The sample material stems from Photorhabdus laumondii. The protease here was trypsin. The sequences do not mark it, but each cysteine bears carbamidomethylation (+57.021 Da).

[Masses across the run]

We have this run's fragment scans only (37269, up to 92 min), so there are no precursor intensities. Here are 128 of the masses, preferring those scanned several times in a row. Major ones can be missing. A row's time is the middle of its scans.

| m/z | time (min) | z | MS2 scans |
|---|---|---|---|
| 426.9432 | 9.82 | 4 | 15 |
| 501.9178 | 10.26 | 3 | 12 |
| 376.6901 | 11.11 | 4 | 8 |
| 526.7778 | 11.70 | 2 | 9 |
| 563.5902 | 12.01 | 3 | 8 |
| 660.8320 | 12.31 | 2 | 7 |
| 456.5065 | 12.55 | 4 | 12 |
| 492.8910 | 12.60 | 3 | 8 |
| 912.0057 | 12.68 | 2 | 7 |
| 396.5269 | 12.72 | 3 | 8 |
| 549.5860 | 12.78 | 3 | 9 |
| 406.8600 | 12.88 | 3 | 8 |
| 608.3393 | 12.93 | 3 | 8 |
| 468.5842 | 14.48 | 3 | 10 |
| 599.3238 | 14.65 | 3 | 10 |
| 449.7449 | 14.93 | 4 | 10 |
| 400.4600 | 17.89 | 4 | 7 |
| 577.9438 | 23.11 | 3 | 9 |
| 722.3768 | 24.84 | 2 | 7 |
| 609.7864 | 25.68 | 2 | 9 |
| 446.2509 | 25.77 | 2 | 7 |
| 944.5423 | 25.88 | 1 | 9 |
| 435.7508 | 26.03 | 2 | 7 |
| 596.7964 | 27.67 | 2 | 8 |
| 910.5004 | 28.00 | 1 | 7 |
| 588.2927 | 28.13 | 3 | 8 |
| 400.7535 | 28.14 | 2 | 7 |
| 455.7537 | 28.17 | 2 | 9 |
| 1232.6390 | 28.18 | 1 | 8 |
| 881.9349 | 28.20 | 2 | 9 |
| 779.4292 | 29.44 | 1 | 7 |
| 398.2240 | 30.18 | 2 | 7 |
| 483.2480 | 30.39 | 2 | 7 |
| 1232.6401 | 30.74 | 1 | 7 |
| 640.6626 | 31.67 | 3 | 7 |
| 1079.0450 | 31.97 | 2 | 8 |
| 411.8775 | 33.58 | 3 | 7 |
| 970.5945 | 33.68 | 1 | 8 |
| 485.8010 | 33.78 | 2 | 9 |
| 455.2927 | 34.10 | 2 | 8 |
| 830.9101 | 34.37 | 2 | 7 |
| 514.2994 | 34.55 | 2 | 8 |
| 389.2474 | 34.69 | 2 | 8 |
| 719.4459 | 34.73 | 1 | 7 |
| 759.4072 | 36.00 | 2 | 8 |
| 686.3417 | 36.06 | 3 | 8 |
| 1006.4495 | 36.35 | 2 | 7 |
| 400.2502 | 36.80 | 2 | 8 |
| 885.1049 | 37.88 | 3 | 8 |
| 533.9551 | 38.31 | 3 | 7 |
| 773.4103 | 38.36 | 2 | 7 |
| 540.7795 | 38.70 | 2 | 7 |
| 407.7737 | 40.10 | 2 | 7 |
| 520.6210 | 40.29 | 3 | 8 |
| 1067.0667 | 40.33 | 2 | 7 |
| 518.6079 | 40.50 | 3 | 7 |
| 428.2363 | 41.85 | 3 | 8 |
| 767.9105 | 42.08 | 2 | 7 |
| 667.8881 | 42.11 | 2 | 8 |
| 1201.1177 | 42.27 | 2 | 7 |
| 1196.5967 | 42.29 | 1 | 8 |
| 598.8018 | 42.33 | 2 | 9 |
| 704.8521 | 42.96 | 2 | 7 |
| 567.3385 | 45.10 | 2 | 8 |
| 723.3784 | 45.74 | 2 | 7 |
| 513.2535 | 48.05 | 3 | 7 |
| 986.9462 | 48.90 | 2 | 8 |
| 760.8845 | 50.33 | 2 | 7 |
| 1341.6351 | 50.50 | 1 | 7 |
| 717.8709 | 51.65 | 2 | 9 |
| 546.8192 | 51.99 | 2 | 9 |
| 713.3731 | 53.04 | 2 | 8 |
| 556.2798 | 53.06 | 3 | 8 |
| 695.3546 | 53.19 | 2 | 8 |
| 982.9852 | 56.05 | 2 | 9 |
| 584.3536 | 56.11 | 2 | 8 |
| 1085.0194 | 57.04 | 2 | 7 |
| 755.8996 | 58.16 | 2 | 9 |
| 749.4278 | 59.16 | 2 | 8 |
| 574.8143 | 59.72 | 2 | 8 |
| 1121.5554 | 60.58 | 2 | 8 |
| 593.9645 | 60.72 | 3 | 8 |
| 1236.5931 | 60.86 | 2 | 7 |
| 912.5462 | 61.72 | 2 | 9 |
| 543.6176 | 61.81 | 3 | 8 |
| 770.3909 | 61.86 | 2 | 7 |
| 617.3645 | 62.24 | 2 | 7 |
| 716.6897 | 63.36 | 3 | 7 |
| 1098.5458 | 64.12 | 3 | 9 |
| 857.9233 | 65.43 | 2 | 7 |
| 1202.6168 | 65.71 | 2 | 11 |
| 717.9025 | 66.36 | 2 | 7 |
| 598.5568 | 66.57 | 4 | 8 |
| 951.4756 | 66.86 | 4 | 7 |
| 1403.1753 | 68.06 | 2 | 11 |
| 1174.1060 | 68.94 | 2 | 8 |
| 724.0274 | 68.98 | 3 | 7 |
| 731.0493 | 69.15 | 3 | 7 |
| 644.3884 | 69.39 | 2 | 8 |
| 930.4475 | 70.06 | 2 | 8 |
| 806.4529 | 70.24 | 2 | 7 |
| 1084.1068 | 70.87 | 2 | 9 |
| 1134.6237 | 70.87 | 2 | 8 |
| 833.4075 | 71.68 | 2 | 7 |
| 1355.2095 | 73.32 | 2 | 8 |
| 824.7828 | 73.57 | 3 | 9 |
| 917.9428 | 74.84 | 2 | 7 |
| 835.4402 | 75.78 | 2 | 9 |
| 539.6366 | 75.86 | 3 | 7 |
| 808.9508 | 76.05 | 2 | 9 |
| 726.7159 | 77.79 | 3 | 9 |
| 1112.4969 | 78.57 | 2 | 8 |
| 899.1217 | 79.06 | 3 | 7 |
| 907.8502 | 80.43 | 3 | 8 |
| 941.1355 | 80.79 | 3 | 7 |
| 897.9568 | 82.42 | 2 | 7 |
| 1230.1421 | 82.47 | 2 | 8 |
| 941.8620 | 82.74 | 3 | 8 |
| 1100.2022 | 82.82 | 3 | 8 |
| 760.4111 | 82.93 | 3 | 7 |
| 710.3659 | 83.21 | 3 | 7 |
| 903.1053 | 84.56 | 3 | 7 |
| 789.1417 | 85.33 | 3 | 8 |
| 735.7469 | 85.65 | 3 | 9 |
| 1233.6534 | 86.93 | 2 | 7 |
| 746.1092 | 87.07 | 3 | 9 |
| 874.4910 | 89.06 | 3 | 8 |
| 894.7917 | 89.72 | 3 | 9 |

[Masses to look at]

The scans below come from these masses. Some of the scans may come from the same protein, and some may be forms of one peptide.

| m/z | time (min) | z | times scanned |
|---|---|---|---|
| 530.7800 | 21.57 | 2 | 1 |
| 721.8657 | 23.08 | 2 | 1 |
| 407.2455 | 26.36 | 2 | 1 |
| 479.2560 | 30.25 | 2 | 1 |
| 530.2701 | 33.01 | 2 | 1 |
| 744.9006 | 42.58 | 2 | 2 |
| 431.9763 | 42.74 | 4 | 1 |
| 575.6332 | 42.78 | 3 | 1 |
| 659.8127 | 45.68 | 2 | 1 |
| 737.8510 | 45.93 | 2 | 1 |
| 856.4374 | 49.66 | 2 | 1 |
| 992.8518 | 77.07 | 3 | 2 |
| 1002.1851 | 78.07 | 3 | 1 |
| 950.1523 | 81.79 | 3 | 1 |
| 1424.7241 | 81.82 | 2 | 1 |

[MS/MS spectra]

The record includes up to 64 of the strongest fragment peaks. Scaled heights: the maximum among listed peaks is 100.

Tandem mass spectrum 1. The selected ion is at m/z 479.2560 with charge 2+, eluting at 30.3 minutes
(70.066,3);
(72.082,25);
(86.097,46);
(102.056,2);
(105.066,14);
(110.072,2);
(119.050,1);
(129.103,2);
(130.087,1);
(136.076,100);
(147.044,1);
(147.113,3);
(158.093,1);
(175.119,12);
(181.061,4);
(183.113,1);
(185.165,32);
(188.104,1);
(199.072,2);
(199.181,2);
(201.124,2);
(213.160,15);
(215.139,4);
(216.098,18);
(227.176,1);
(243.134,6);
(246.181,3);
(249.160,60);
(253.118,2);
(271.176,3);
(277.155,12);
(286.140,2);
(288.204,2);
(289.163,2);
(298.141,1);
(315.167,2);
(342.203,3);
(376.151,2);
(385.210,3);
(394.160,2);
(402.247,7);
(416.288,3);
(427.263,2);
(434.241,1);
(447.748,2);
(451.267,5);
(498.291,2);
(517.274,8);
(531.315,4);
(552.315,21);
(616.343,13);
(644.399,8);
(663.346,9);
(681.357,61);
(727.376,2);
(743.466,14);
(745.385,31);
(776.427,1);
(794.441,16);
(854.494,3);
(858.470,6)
Fragment assignments: imm(L/I) (86.10) | imm(E) (102.06) | imm(Y) (136.08) | y1-NH3 (158.09) | y1 (175.12) | LE-CO internal (215.14) | LE internal (243.13) | a2 (249.16) | y2-NH3 (271.18) | b2 (277.16) | y2 (288.20) | ETY-H2O internal (376.15) | ETY internal (394.16) | y3-NH3 (434.24) | y3 (451.27) | y4 (552.32) | y5-H2O (663.35) | y5 (681.36) | y6-H2O (776.43) | y6 (794.44)
Best candidate: YLETYIR
Assignment confidence: 99%
Likely co-fragmented peptide: SQVIDGLVK, 2+, precursor 479.78. Ions: y1 (147.11) | b2 (216.10) | y2 (246.18) | b3 (315.17) | y4 (416.29) | y5 (531.32) | y6 (644.40) | y7 (743.47)

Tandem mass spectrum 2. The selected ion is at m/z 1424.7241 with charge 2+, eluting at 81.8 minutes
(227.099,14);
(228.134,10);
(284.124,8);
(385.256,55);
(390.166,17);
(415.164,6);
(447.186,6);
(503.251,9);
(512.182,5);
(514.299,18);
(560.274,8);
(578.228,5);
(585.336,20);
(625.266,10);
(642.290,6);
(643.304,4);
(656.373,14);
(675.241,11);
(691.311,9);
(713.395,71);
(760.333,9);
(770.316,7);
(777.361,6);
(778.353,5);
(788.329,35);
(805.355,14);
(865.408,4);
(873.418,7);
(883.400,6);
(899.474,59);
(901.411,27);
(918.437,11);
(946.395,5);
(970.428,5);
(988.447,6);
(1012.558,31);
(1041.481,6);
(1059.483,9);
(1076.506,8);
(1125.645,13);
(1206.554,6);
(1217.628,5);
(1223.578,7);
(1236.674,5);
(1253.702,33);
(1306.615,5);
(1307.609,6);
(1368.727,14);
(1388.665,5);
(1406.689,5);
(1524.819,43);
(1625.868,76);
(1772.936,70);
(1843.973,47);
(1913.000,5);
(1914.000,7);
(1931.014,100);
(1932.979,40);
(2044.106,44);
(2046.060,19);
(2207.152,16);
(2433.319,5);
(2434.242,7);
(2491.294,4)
Fragment assignments: PE internal (227.10) | b2 (228.13) | GPE internal (284.12) | y3 (385.26) | PEY internal (390.17) | MGPE internal (415.16) | GPEY internal (447.19) | PEYL internal (503.25) | y4 (514.30) | y5 (585.34) | b6-NH3 (625.27) | b6 (642.29) | b6 iso1 (643.30) | y6 (656.37) | y7 (713.40) | a7 (777.36) | a7 iso1 (778.35) | b7-NH3 (788.33) | b7 (805.36) | y8 (899.47) | b8-NH3 (901.41) | b8 (918.44) | b9-NH3 (988.45) | y9 (1012.56) | b10-NH3 (1059.48) | b10 (1076.51) | y10 (1125.65) | b11-NH3 (1206.55) | b11 (1223.58) | y11-NH3 (1236.67) | y11 (1253.70) | b12-H2O (1306.62) | b12-NH3 (1307.61) | y12 (1368.73) | y14 (1524.82) | y15 (1625.87) | y16 (1772.94) | y17 (1843.97) | y18-H2O (1913.00) | y18-H2O iso1 (1914.00) | y18 (1931.01) | y19 (2044.11) | y20 (2207.15)
Best candidate: LNMGPEYLSAFTVGDQLLWGAAEPLR
Assignment confidence: 99%

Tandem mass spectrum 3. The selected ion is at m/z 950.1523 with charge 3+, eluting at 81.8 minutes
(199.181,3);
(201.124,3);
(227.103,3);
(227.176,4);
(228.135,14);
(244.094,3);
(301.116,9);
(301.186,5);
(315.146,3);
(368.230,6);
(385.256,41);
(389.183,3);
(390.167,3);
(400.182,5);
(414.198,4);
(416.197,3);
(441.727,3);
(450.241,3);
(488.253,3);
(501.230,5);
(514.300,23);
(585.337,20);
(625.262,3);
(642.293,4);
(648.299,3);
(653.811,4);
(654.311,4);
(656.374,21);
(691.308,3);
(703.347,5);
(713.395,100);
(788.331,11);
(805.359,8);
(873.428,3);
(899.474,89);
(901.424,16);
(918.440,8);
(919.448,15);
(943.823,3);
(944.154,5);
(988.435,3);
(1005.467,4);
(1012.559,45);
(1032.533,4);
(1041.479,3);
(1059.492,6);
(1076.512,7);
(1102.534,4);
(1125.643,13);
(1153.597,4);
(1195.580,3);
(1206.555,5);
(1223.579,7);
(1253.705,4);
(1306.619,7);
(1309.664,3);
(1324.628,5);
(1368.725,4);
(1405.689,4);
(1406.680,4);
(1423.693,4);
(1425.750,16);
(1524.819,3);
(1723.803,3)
Same neutral mass as scan 2, in a different charge state and at about the same time. Shared peaks include that scan's y6, y7, y8, y9, y10, y11, y12 and y14.
Fragment assignments: LL-CO internal (199.18) | LS internal (201.12) | PE internal (227.10) | LL internal (227.18) | b2 (228.14) | DQ internal (244.09) | GDQ internal (301.12) | WGA internal (315.15) | y3-NH3 (368.23) | y3 (385.26) | PEY internal (390.17) | VGDQ internal (400.18) | GDQL internal (414.20) | b4 (416.20) | y8-NH3²⁺ (441.73) | y8²⁺ (450.24) | y4 (514.30) | y5 (585.34) | b6-NH3 (625.26) | b6 (642.29) | y6 (656.37) | y7 (713.40) | b7-NH3 (788.33) | b7 (805.36) | y8 (899.47) | b8 (918.44) | precursor-H2O³⁺ (944.15) | b9 (1005.47) | y9 (1012.56) | b10-NH3 (1059.49) | b10 (1076.51) | y10 (1125.64) | a11 (1195.58) | b11-NH3 (1206.56) | b11 (1223.58) | y11 (1253.71) | b12-H2O (1306.62) | b12 (1324.63) | y12 (1368.73) | b13-H2O (1405.69) | b13-NH3 (1406.68) | b13 (1423.69) | y13 (1425.75) | y14 (1524.82) | b16 (1723.80)
Best candidate: LNMGPEYLSAFTVGDQLLWGAAEPLR
Assignment confidence: 99%

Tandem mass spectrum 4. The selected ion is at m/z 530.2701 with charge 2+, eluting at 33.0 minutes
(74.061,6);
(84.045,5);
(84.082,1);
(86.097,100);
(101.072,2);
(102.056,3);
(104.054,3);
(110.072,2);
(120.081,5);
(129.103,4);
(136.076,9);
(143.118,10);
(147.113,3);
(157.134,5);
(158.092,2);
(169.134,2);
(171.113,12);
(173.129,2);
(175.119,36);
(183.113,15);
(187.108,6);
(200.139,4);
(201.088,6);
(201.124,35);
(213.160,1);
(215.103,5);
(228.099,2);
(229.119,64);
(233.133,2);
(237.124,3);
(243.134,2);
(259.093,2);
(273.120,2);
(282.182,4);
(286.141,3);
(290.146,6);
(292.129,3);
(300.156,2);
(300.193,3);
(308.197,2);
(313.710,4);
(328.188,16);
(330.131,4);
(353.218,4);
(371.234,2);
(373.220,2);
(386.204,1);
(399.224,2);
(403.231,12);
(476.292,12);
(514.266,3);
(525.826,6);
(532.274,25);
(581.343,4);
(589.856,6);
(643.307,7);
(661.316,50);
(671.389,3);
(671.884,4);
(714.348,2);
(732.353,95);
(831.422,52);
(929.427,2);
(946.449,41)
Fragment assignments: imm(E-H2O) (84.05) | imm(L/I) (86.10) | imm(E) (102.06) | VA-CO internal (143.12) | y1-NH3 (158.09) | VA internal (171.11) | y1 (175.12) | DV-CO internal (187.11) | AE internal (201.09) | a2 (201.12) | DV internal (215.10) | b2 (229.12) | EL internal (243.13) | EE internal (259.09) | y2-NH3 (273.12) | DVA internal (286.14) | y2 (290.15) | VAE internal (300.16) | a3 (300.19) | b3 (328.19) | AEE internal (330.13) | a4 (371.23) | y3-NH3 (386.20) | b4 (399.22) | y3 (403.23) | y4-H2O (514.27) | y4 (532.27) | y5-H2O (643.31) | y5 (661.32) | y6-H2O (714.35) | y6 (732.35) | y7 (831.42) | y8-NH3 (929.43) | y8 (946.45)
Best candidate: LDVAEELDR
Assignment confidence: 99%

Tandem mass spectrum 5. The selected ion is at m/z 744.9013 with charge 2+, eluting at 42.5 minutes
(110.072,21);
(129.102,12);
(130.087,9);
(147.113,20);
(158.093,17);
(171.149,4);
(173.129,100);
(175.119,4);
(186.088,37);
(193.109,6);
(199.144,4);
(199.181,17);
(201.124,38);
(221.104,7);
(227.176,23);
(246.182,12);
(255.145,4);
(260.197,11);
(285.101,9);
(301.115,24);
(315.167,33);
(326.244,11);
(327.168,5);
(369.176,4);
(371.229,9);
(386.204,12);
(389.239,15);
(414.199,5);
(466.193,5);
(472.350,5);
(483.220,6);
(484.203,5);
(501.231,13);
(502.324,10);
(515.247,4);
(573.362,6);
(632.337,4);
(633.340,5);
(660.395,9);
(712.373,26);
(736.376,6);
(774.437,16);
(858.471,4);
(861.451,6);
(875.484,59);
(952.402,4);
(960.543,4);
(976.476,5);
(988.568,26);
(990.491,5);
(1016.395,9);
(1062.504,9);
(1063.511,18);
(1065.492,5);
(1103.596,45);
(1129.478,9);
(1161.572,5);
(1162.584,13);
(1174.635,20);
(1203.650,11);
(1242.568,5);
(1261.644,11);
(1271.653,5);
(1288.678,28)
Fragment assignments: y1-H2O (129.10) | y1-NH3 (130.09) | y1 (147.11) | NA-CO internal (158.09) | a2 (173.13) | NA internal (186.09) | b2 (201.12) | y2 (260.20) | NAD internal (301.12) | b3 (315.17) | b4-NH3 (369.18) | y3-H2O (371.23) | b4 (386.20) | y3 (389.24) | INAD internal (414.20) | b5-H2O (483.22) | b5-NH3 (484.20) | b5 (501.23) | y4 (502.32) | y5 (573.36) | y6 (660.40) | y7 (774.44) | y8 (875.48) | y9 (988.57) | y10 (1103.60) | y11 (1174.64) | y12-NH3 (1271.65) | y12 (1288.68)
Best candidate: SINADITNSAIELK
Assignment confidence: 99%

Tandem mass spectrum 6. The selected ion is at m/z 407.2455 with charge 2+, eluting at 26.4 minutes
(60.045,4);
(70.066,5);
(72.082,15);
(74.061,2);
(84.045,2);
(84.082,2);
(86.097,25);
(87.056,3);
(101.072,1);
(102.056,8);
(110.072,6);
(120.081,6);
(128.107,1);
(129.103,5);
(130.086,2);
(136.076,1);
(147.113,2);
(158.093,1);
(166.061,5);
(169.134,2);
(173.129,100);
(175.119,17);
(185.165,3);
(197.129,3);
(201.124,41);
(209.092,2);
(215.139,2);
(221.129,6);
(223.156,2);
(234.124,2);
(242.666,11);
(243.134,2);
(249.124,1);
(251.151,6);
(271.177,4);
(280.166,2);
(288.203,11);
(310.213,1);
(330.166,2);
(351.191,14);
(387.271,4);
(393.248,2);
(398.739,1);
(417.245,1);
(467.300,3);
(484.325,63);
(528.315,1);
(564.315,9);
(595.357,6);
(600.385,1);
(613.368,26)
Fragment assignments: a1 (60.05) | imm(P) (70.07) | imm(V) (72.08) | imm(E-H2O) (84.05) | imm(L/I) (86.10) | imm(E) (102.06) | y1-NH3 (158.09) | PV-CO internal (169.13) | a2 (173.13) | y1 (175.12) | PV internal (197.13) | b2 (201.12) | LE-CO internal (215.14) | y4²⁺ (242.67) | LE internal (243.13) | y2-NH3 (271.18) | y2 (288.20) | PVI internal (310.21) | b3 (330.17) | y3 (387.27) | y4-NH3 (467.30) | y4 (484.33) | y5-H2O (595.36) | y5 (613.37)
Best candidate: SLEPVIR
Assignment confidence: 99%

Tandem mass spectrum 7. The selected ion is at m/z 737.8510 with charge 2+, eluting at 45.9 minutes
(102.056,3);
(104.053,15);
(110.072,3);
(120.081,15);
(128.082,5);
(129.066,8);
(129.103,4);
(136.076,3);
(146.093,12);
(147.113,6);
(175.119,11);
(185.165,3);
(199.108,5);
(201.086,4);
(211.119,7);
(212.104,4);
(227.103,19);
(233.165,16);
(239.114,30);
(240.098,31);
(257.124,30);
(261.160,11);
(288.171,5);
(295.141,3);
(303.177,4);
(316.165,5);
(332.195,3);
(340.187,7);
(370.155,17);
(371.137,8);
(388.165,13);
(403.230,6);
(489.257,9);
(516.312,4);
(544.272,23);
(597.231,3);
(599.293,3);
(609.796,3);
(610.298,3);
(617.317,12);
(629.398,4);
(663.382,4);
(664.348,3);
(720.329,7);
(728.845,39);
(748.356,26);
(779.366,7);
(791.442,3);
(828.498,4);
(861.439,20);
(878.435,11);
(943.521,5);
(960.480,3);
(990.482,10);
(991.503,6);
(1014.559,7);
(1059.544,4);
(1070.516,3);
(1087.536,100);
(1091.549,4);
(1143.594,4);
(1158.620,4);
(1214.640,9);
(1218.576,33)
Fragment assignments: imm(E) (102.06) | imm(M) (104.05) | y1 (175.12) | PE-CO internal (199.11) | PE internal (227.10) | b2-H2O (239.11) | b2-NH3 (240.10) | b2 (257.12) | y2 (303.18) | PEI internal (340.19) | b3-H2O (370.16) | b3-NH3 (371.14) | b3 (388.17) | y3 (489.26) | y8²⁺ (544.27) | b5-NH3 (597.23) | PEIMQ internal (599.29) | y9²⁺ (609.80) | y9²⁺ iso1 (610.30) | y4 (617.32) | precursor-H2O²⁺ (728.85) | y5 (748.36) | y6 (861.44) | y7 (990.48) | y8-NH3 (1070.52) | y8 (1087.54) | y9 (1218.58)
Best candidate: QQMPEIMQWQR
Assignment confidence: 99%
Likely co-fragmented peptide: FLAEADAQGLQALK, 2+, precursor 737.90. Ions: y1 (147.11) | b2 (261.16) | b3 (332.20) | y6 (629.40) | y8 (828.50) | y9 (943.52) | y10 (1014.56) | y11 (1143.59) | y12 (1214.64)

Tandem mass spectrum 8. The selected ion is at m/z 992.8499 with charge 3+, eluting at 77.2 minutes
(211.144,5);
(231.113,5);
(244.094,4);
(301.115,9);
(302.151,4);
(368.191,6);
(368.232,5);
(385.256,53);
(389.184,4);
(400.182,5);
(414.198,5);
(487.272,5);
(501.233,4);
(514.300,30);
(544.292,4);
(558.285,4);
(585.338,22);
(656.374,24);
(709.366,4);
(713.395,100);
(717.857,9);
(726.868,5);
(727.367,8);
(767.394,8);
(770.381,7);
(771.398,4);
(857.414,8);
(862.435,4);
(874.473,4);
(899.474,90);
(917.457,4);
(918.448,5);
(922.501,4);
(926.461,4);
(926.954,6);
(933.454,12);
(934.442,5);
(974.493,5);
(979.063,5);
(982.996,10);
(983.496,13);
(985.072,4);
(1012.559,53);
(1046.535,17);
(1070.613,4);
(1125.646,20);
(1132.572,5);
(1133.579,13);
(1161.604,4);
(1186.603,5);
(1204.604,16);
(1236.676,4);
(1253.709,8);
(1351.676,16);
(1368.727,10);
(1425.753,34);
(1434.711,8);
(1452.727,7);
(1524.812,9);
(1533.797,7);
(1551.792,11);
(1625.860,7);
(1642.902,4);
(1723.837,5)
Relative to scan 3, the neutral mass is about 128.09 Da heavier. Recurring here: scan 3's y7, y8, y9, y10, y11, y12, y13 and y14. Shifted by that mass: scan 3's b4 to 544.29 (b5 here), b6 to 770.38 (b7 here), b7 to 933.45 (b8 here), b8 to 1046.54 (b9 here), b9 to 1133.58 (b10 here).
Fragment assignments: PL internal (211.14) | DQ internal (244.09) | GDQ internal (301.12) | y3-NH3 (368.23) | y3 (385.26) | VGDQ internal (400.18) | GDQL internal (414.20) | b4 (487.27) | y4 (514.30) | b5 (544.29) | b10-H2O²⁺ (558.29) | y5 (585.34) | y6 (656.37) | y7 (713.40) | b13-H2O²⁺ (717.86) | b13²⁺ (726.87) | b13²⁺ iso1 (727.37) | b14-H2O²⁺ (767.39) | b7 (770.38) | b7 iso1 (771.40) | b16²⁺ (862.44) | y8 (899.47) | b17-H2O²⁺ (917.46) | y17²⁺ (922.50) | b17²⁺ (926.46) | b17²⁺ iso1 (926.95) | b8 (933.45) | b8 iso1 (934.44) | b18-NH3²⁺ (974.49) | b18²⁺ (983.00) | b18²⁺ iso1 (983.50) | y9 (1012.56) | b9 (1046.54) | y10 (1125.65) | b20²⁺ (1132.57) | b10 (1133.58) | b11-H2O (1186.60) | b11 (1204.60) | y11-NH3 (1236.68) | y11 (1253.71) | b12 (1351.68) | y12 (1368.73) | y13 (1425.75) | b13-H2O (1434.71) | b13 (1452.73) | y14 (1524.81) | b14-H2O (1533.80) | b14 (1551.79) | y15 (1625.86) | b16 (1723.84)
Best candidate: KLNMGPEYLSAFTVGDQLLWGAAEPLR
Assignment confidence: 99%

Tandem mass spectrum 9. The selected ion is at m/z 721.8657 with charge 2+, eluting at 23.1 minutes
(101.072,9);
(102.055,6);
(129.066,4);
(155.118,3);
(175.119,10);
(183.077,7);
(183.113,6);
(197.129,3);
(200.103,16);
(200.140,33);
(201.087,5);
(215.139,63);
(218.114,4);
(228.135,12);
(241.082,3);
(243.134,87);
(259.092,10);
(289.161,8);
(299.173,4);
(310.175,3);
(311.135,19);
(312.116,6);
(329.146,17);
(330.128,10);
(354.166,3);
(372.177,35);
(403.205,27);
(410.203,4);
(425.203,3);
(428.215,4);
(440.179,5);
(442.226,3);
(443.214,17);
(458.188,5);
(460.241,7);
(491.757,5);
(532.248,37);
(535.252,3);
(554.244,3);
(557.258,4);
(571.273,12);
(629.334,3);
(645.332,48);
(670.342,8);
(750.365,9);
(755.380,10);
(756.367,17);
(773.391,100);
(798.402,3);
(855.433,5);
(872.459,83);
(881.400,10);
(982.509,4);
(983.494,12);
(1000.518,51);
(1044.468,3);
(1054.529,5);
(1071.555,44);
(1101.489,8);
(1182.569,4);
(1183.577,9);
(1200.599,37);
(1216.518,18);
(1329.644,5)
Fragment assignments: imm(Q) (101.07) | imm(E) (102.06) | y1 (175.12) | EA-H2O internal (183.08) | AQ internal (200.10) | EA internal (201.09) | a2 (215.14) | EE-H2O internal (241.08) | b2 (243.13) | EE internal (259.09) | y2 (289.16) | AQV internal (299.17) | EAQ-H2O internal (311.14) | EEA-H2O internal (312.12) | EAQ internal (329.15) | EEA internal (330.13) | b3-H2O (354.17) | b3 (372.18) | y3 (403.21) | b4-H2O (425.20) | EAQV internal (428.22) | b4 (443.21) | EEAQ internal (458.19) | y8-H2O²⁺ (491.76) | y4 (532.25) | b5-NH3 (554.24) | b5 (571.27) | y5 (645.33) | b6 (670.34) | y6-H2O (755.38) | y6-NH3 (756.37) | y6 (773.39) | b7 (798.40) | y7-NH3 (855.43) | y7 (872.46) | y8-H2O (982.51) | y8-NH3 (983.49) | y8 (1000.52) | y9-NH3 (1054.53) | y9 (1071.56) | y10-NH3 (1183.58) | y10 (1200.60) | y11 (1329.64)
Best candidate: LEEAQVQLENNR
Assignment confidence: 99%
Likely co-fragmented peptide: NIDGYMGDSATTAK, 2+, precursor 722.32. Ions: b2 (228.14) | y8 (750.37) | y9 (881.40) | y10 (1044.47) | y11 (1101.49) | y12 (1216.52)

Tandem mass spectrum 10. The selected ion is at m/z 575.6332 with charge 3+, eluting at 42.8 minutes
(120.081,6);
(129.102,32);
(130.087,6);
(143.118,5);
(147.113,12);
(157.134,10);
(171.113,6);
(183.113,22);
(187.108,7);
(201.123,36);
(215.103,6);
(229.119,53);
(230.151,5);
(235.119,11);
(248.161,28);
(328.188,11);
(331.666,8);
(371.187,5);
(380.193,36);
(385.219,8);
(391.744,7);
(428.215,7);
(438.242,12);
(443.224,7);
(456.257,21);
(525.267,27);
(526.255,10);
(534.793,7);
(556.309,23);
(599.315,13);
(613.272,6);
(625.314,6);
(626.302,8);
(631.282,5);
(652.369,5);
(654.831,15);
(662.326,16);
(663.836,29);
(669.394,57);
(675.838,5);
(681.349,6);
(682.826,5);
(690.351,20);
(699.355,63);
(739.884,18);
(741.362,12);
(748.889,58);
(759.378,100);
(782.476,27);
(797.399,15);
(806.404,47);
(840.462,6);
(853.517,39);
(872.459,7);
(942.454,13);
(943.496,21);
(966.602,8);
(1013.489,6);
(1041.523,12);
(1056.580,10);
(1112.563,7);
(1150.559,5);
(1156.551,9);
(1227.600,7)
Compared with scan 4, this peptide measures about 665.35 Da heavier. Shared peaks include scan 4's b2 and b3. Shifted by that mass: that scan's y1 to 840.46 (y7 here).
Fragment assignments: y1-H2O (129.10) | y1-NH3 (130.09) | VA-CO internal (143.12) | y1 (147.11) | VA internal (171.11) | DV-CO internal (187.11) | a2 (201.12) | DV internal (215.10) | b2 (229.12) | y2-H2O (230.15) | y2 (248.16) | b3 (328.19) | y3 (385.22) | y4-H2O (438.24) | y4 (456.26) | y9²⁺ (534.79) | y10²⁺ (599.32) | y11-H2O²⁺ (654.83) | b12-NH3²⁺ (662.33) | y11²⁺ (663.84) | y12-H2O²⁺ (690.35) | y12²⁺ (699.36) | y13-H2O²⁺ (739.88) | y13²⁺ (748.89) | y14-H2O²⁺ (797.40) | y14²⁺ (806.40) | y7 (840.46) | b9 (1041.52)
Best candidate: LDVAEELDRLDAHTK
Assignment confidence: 99%
Likely co-fragmented peptide: KAGADLIIAIPHSGFSK, 3+, precursor 575.66. Ions: b5 (443.22) | y5 (525.27) | b6 (556.31) | b7 (669.39) | y7 (759.38) | b8 (782.48) | b9 (853.52) | y8 (872.46) | y9 (943.50) | b10 (966.60) | y10 (1056.58)

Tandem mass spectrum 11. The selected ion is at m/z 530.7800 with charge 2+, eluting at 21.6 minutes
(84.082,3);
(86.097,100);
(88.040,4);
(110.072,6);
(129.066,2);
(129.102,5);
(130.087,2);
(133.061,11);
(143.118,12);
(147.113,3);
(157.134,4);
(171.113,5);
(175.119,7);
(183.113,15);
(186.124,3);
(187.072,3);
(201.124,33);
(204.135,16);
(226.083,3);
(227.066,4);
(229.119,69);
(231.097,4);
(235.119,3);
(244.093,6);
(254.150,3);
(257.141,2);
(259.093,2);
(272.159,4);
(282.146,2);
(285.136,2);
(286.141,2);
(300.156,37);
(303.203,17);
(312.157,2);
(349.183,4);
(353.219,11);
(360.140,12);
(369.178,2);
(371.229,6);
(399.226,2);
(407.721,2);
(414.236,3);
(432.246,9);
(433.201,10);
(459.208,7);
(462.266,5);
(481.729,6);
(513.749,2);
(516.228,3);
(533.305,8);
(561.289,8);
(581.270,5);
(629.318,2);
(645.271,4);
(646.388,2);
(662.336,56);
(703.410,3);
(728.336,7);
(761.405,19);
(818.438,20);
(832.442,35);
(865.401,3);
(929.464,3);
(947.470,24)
Fragment assignments: imm(K-NH3) (84.08) | imm(L/I) (86.10) | imm(D) (88.04) | y1-H2O (129.10) | y1-NH3 (130.09) | AV-CO internal (143.12) | y1 (147.11) | AV internal (171.11) | y2-H2O (186.12) | DA internal (187.07) | a2 (201.12) | y2 (204.14) | b2 (229.12) | TE internal (231.10) | EE internal (259.09) | a3 (272.16) | b3-H2O (282.15) | DAV internal (286.14) | b3 (300.16) | y3 (303.20) | TEE internal (360.14) | a4 (371.23) | b4 (399.23) | y8-H2O²⁺ (407.72) | y4-H2O (414.24) | y4 (432.25) | VTEE internal (459.21) | y5 (561.29) | b6 (629.32) | y6 (662.34) | y7 (761.41) | y8 (832.44) | y9-H2O (929.46) | y9 (947.47)
Best candidate: LDAVTEEVGK
Assignment confidence: 99%

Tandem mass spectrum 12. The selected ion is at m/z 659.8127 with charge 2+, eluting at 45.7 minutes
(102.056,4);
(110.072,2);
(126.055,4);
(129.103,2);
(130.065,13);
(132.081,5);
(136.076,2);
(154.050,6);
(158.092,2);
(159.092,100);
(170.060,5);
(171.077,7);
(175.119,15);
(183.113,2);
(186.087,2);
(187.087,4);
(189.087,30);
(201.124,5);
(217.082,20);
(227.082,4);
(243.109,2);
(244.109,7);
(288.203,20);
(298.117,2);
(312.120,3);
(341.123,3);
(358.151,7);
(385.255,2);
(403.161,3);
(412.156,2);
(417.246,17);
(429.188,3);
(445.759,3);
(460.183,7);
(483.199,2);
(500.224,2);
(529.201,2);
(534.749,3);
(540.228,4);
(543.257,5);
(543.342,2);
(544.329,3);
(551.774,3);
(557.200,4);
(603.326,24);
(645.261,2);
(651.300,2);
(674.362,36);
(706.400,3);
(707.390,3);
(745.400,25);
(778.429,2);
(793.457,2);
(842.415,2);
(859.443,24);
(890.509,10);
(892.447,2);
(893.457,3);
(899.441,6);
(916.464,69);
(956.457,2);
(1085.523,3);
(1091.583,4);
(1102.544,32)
Fragment assignments: imm(E) (102.06) | y1-NH3 (158.09) | imm(W) (159.09) | y1 (175.12) | NA internal (186.09) | a2 (189.09) | b2 (217.08) | GNA internal (243.11) | WG internal (244.11) | y2 (288.20) | WGN internal (358.15) | b3 (403.16) | y3 (417.25) | WGNA internal (429.19) | b4 (460.18) | y9-NH3²⁺ (543.26) | y9²⁺ (551.77) | b5-NH3 (557.20) | y4 (603.33) | b6 (645.26) | precursor-NH3²⁺ (651.30) | y5 (674.36) | y6 (745.40) | y7-NH3 (842.42) | y7 (859.44) | y8-NH3 (899.44) | y8 (916.46) | y9-NH3 (1085.52) | y9 (1102.54)
Best candidate: SEWGNAAWELR
Assignment confidence: 99%

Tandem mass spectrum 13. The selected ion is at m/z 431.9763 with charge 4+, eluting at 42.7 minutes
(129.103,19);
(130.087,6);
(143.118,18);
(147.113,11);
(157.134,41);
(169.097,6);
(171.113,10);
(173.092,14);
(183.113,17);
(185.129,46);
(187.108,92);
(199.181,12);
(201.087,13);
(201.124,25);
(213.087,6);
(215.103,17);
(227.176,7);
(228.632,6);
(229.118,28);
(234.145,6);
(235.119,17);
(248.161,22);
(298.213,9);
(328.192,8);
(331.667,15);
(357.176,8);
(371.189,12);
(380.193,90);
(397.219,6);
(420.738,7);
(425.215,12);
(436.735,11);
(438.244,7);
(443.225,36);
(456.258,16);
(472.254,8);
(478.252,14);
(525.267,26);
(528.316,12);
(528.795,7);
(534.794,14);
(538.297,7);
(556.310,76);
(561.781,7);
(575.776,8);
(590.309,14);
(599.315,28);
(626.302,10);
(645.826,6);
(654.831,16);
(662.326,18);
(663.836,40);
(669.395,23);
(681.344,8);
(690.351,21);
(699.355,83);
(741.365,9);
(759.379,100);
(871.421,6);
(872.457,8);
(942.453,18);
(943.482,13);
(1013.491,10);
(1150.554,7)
Same neutral mass as scan 10, at another charge and at about the same time. The peaks in common include scan 10's b2, y1, y2, y4, y9²⁺, y10²⁺, y11²⁺ and y12²⁺.
Fragment assignments: y1-H2O (129.10) | y1-NH3 (130.09) | y1 (147.11) | a2 (201.12) | y4²⁺ (228.63) | b2 (229.12) | y2 (248.16) | y7²⁺ (420.74) | y4-H2O (438.24) | y4 (456.26) | y8²⁺ (478.25) | y9²⁺ (534.79) | y10-H2O²⁺ (590.31) | y10²⁺ (599.32) | y11-H2O²⁺ (654.83) | b12-NH3²⁺ (662.33) | y11²⁺ (663.84) | y12-H2O²⁺ (690.35) | y12²⁺ (699.36)
Best candidate: LDVAEELDRLDAHTK
Assignment confidence: 99%
Likely co-fragmented peptide: KAGADLIIAIPHSGFSK, 4+, precursor 432.00. Ions: y2 (234.15) | b5 (443.23) | y5 (525.27) | b6 (556.31) | b7 (669.40) | y7 (759.38) | y8 (872.46)

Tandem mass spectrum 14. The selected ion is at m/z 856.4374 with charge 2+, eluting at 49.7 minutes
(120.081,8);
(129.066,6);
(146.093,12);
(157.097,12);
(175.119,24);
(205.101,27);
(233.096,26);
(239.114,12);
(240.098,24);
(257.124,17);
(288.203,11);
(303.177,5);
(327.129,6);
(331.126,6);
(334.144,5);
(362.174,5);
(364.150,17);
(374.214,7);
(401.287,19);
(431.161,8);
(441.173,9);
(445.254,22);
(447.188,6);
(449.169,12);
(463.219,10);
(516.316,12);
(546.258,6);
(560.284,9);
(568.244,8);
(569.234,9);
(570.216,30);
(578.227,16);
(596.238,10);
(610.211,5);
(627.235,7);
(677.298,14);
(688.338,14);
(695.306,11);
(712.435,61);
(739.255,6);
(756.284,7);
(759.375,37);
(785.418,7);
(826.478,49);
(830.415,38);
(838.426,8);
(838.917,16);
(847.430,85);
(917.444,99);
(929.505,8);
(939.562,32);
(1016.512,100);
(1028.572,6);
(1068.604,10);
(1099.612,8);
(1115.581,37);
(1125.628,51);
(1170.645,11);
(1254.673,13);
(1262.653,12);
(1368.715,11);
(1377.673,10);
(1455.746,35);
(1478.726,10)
Fragment assignments: y1 (175.12) | b2-H2O (239.11) | b2-NH3 (240.10) | b2 (257.12) | y2 (288.20) | b3-NH3 (327.13) | SNE internal (331.13) | y3 (401.29) | b4-NH3 (441.17) | y4 (516.32) | b5-H2O (569.23) | b5-NH3 (570.22) | b6-NH3 (627.24) | y6 (712.44) | b7-NH3 (756.28) | y7 (826.48) | precursor-H2O²⁺ (847.43) | y8 (939.56) | y9 (1068.60) | y10 (1125.63) | y11 (1254.67) | y12 (1368.72) | y13 (1455.75)
Best candidate: QQSNEGEINPVDILR
Assignment confidence: 99%

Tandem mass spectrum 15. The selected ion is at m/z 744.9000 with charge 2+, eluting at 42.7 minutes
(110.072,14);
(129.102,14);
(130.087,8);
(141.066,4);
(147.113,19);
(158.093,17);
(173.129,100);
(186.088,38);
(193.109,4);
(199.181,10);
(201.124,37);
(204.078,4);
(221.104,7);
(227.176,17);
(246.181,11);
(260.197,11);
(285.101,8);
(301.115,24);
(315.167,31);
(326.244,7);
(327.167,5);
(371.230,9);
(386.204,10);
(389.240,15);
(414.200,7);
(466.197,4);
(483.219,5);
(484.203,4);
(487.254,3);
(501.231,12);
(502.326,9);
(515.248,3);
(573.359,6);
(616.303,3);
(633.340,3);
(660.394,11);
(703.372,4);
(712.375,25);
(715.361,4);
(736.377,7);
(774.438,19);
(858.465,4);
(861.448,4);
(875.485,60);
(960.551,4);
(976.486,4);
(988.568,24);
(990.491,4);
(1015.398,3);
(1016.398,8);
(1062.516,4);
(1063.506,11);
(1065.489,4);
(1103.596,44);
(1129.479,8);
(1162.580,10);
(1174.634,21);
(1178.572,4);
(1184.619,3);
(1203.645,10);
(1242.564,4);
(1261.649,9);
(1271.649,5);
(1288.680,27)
Same precursor as scan 5 and at about the same time. The peaks in common include scan 5's y5, y6, y7, y8, y9, y10, y11 and y12.
Fragment assignments: y1-H2O (129.10) | y1-NH3 (130.09) | y1 (147.11) | NA-CO internal (158.09) | a2 (173.13) | NA internal (186.09) | b2 (201.12) | y2 (260.20) | NAD internal (301.12) | b3 (315.17) | y3-H2O (371.23) | b4 (386.20) | y3 (389.24) | INAD internal (414.20) | b5-H2O (483.22) | b5-NH3 (484.20) | b5 (501.23) | y4 (502.33) | y5 (573.36) | y6 (660.39) | b7 (715.36) | y7 (774.44) | y8-NH3 (858.47) | y8 (875.49) | y9 (988.57) | y10 (1103.60) | y11 (1174.63) | y12-NH3 (1271.65) | y12 (1288.68)
Best candidate: SINADITNSAIELK
Assignment confidence: 99%

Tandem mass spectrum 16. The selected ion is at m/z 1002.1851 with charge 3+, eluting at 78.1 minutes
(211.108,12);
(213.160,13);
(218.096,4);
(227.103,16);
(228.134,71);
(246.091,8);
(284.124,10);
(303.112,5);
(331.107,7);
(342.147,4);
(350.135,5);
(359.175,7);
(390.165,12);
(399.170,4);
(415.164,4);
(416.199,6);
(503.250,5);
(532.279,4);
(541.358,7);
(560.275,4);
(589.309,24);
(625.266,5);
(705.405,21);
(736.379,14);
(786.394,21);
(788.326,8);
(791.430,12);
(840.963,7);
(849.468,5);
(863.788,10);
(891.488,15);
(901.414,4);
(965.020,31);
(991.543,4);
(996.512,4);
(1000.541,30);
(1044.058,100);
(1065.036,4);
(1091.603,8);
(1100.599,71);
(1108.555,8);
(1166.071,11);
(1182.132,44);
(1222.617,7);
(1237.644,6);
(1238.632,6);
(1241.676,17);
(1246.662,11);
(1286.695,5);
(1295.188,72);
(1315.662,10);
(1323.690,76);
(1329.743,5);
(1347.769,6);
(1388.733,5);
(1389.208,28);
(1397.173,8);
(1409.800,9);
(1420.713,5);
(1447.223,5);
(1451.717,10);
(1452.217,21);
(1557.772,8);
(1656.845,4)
Relative to scan 3, this peptide measures about 156.10 Da heavier. Recurring here: that scan's b2 and b4. Shifted by that mass: that scan's y3 to 541.36 (y4 here), y11 to 1409.80 (y12 here).
Fragment assignments: b2-NH3 (211.11) | NM-CO internal (218.10) | PE internal (227.10) | b2 (228.13) | NM internal (246.09) | GPE internal (284.12) | NMG internal (303.11) | b3-NH3 (342.15) | b3 (359.18) | PEY internal (390.17) | b4-NH3 (399.17) | MGPE internal (415.16) | b4 (416.20) | PEYL internal (503.25) | y4 (541.36) | b6-NH3 (625.27) | y12²⁺ (705.41) | b7-NH3 (788.33) | y14²⁺ (791.43) | y15²⁺ (840.96) | y16²⁺ (891.49) | b8-NH3 (901.41) | y17²⁺ (965.02) | y18-H2O²⁺ (991.54) | precursor-NH3³⁺ (996.51) | y18²⁺ (1000.54) | y19²⁺ (1044.06) | y20-H2O²⁺ (1091.60) | y20²⁺ (1100.60) | y21²⁺ (1182.13) | y22-H2O²⁺ (1237.64) | y22²⁺ (1246.66) | y23²⁺ (1295.19) | y24²⁺ (1323.69) | y25²⁺ (1389.21) | y12 (1409.80)
Best candidate: LNMGPEYLSAFTVGDQLLWGAAEPLRR
Assignment confidence: 99%

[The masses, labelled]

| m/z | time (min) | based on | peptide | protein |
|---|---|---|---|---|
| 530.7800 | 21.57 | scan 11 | LDAVTEEVGK | YicC family protein (A0A6L9JU16) |
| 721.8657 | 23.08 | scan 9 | LEEAQVQLENNR | YicC family protein (A0A6L9JU16) |
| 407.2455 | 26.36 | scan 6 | SLEPVIR | YicC family protein (A0A6L9JU16) |
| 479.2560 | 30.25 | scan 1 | YLETYIR | YicC family protein (A0A6L9JU16) |
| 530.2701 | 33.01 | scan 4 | LDVAEELDR | YicC family protein (A0A6L9JU16) |
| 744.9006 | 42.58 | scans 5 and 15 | SINADITNSAIELK | YicC family protein (A0A6L9JU16) |
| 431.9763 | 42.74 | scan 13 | LDVAEELDRLDAHTK | YicC family protein (A0A6L9JU16) |
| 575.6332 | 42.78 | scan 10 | LDVAEELDRLDAHTK | YicC family protein (A0A6L9JU16) |
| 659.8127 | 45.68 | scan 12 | SEWGNAAWELR | YicC family protein (A0A6L9JU16) |
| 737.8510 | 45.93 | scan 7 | QQMPEIMQWQR | YicC family protein (A0A6L9JU16) |
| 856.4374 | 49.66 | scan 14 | QQSNEGEINPVDILR | YicC family protein (A0A6L9JU16) |
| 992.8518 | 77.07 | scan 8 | KLNMGPEYLSAFTVGDQLLWGAAEPLR | asd |
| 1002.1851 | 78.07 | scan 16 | LNMGPEYLSAFTVGDQLLWGAAEPLRR | asd |
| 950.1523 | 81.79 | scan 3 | LNMGPEYLSAFTVGDQLLWGAAEPLR | asd |
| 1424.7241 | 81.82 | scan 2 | LNMGPEYLSAFTVGDQLLWGAAEPLR | asd |

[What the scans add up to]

- Scans 1, 4, 5, 6, 7, 9, 10, 11, 12, 13, 14 and 15: 10 peptides of YicC family protein (GPY51_16040, A0A6L9JU16). These scans cover residues 15-25, 31-37, 44-50, 97-111, 160-169, 172-182, 189-200, 212-226 and 260-273 of its 287 residues.
- Scans 2, 3, 8 and 16: 3 peptides of Aspartate-semialdehyde dehydrogenase (asd, A0A6L9JM87). These scans cover residues 335-362 of its 368 residues.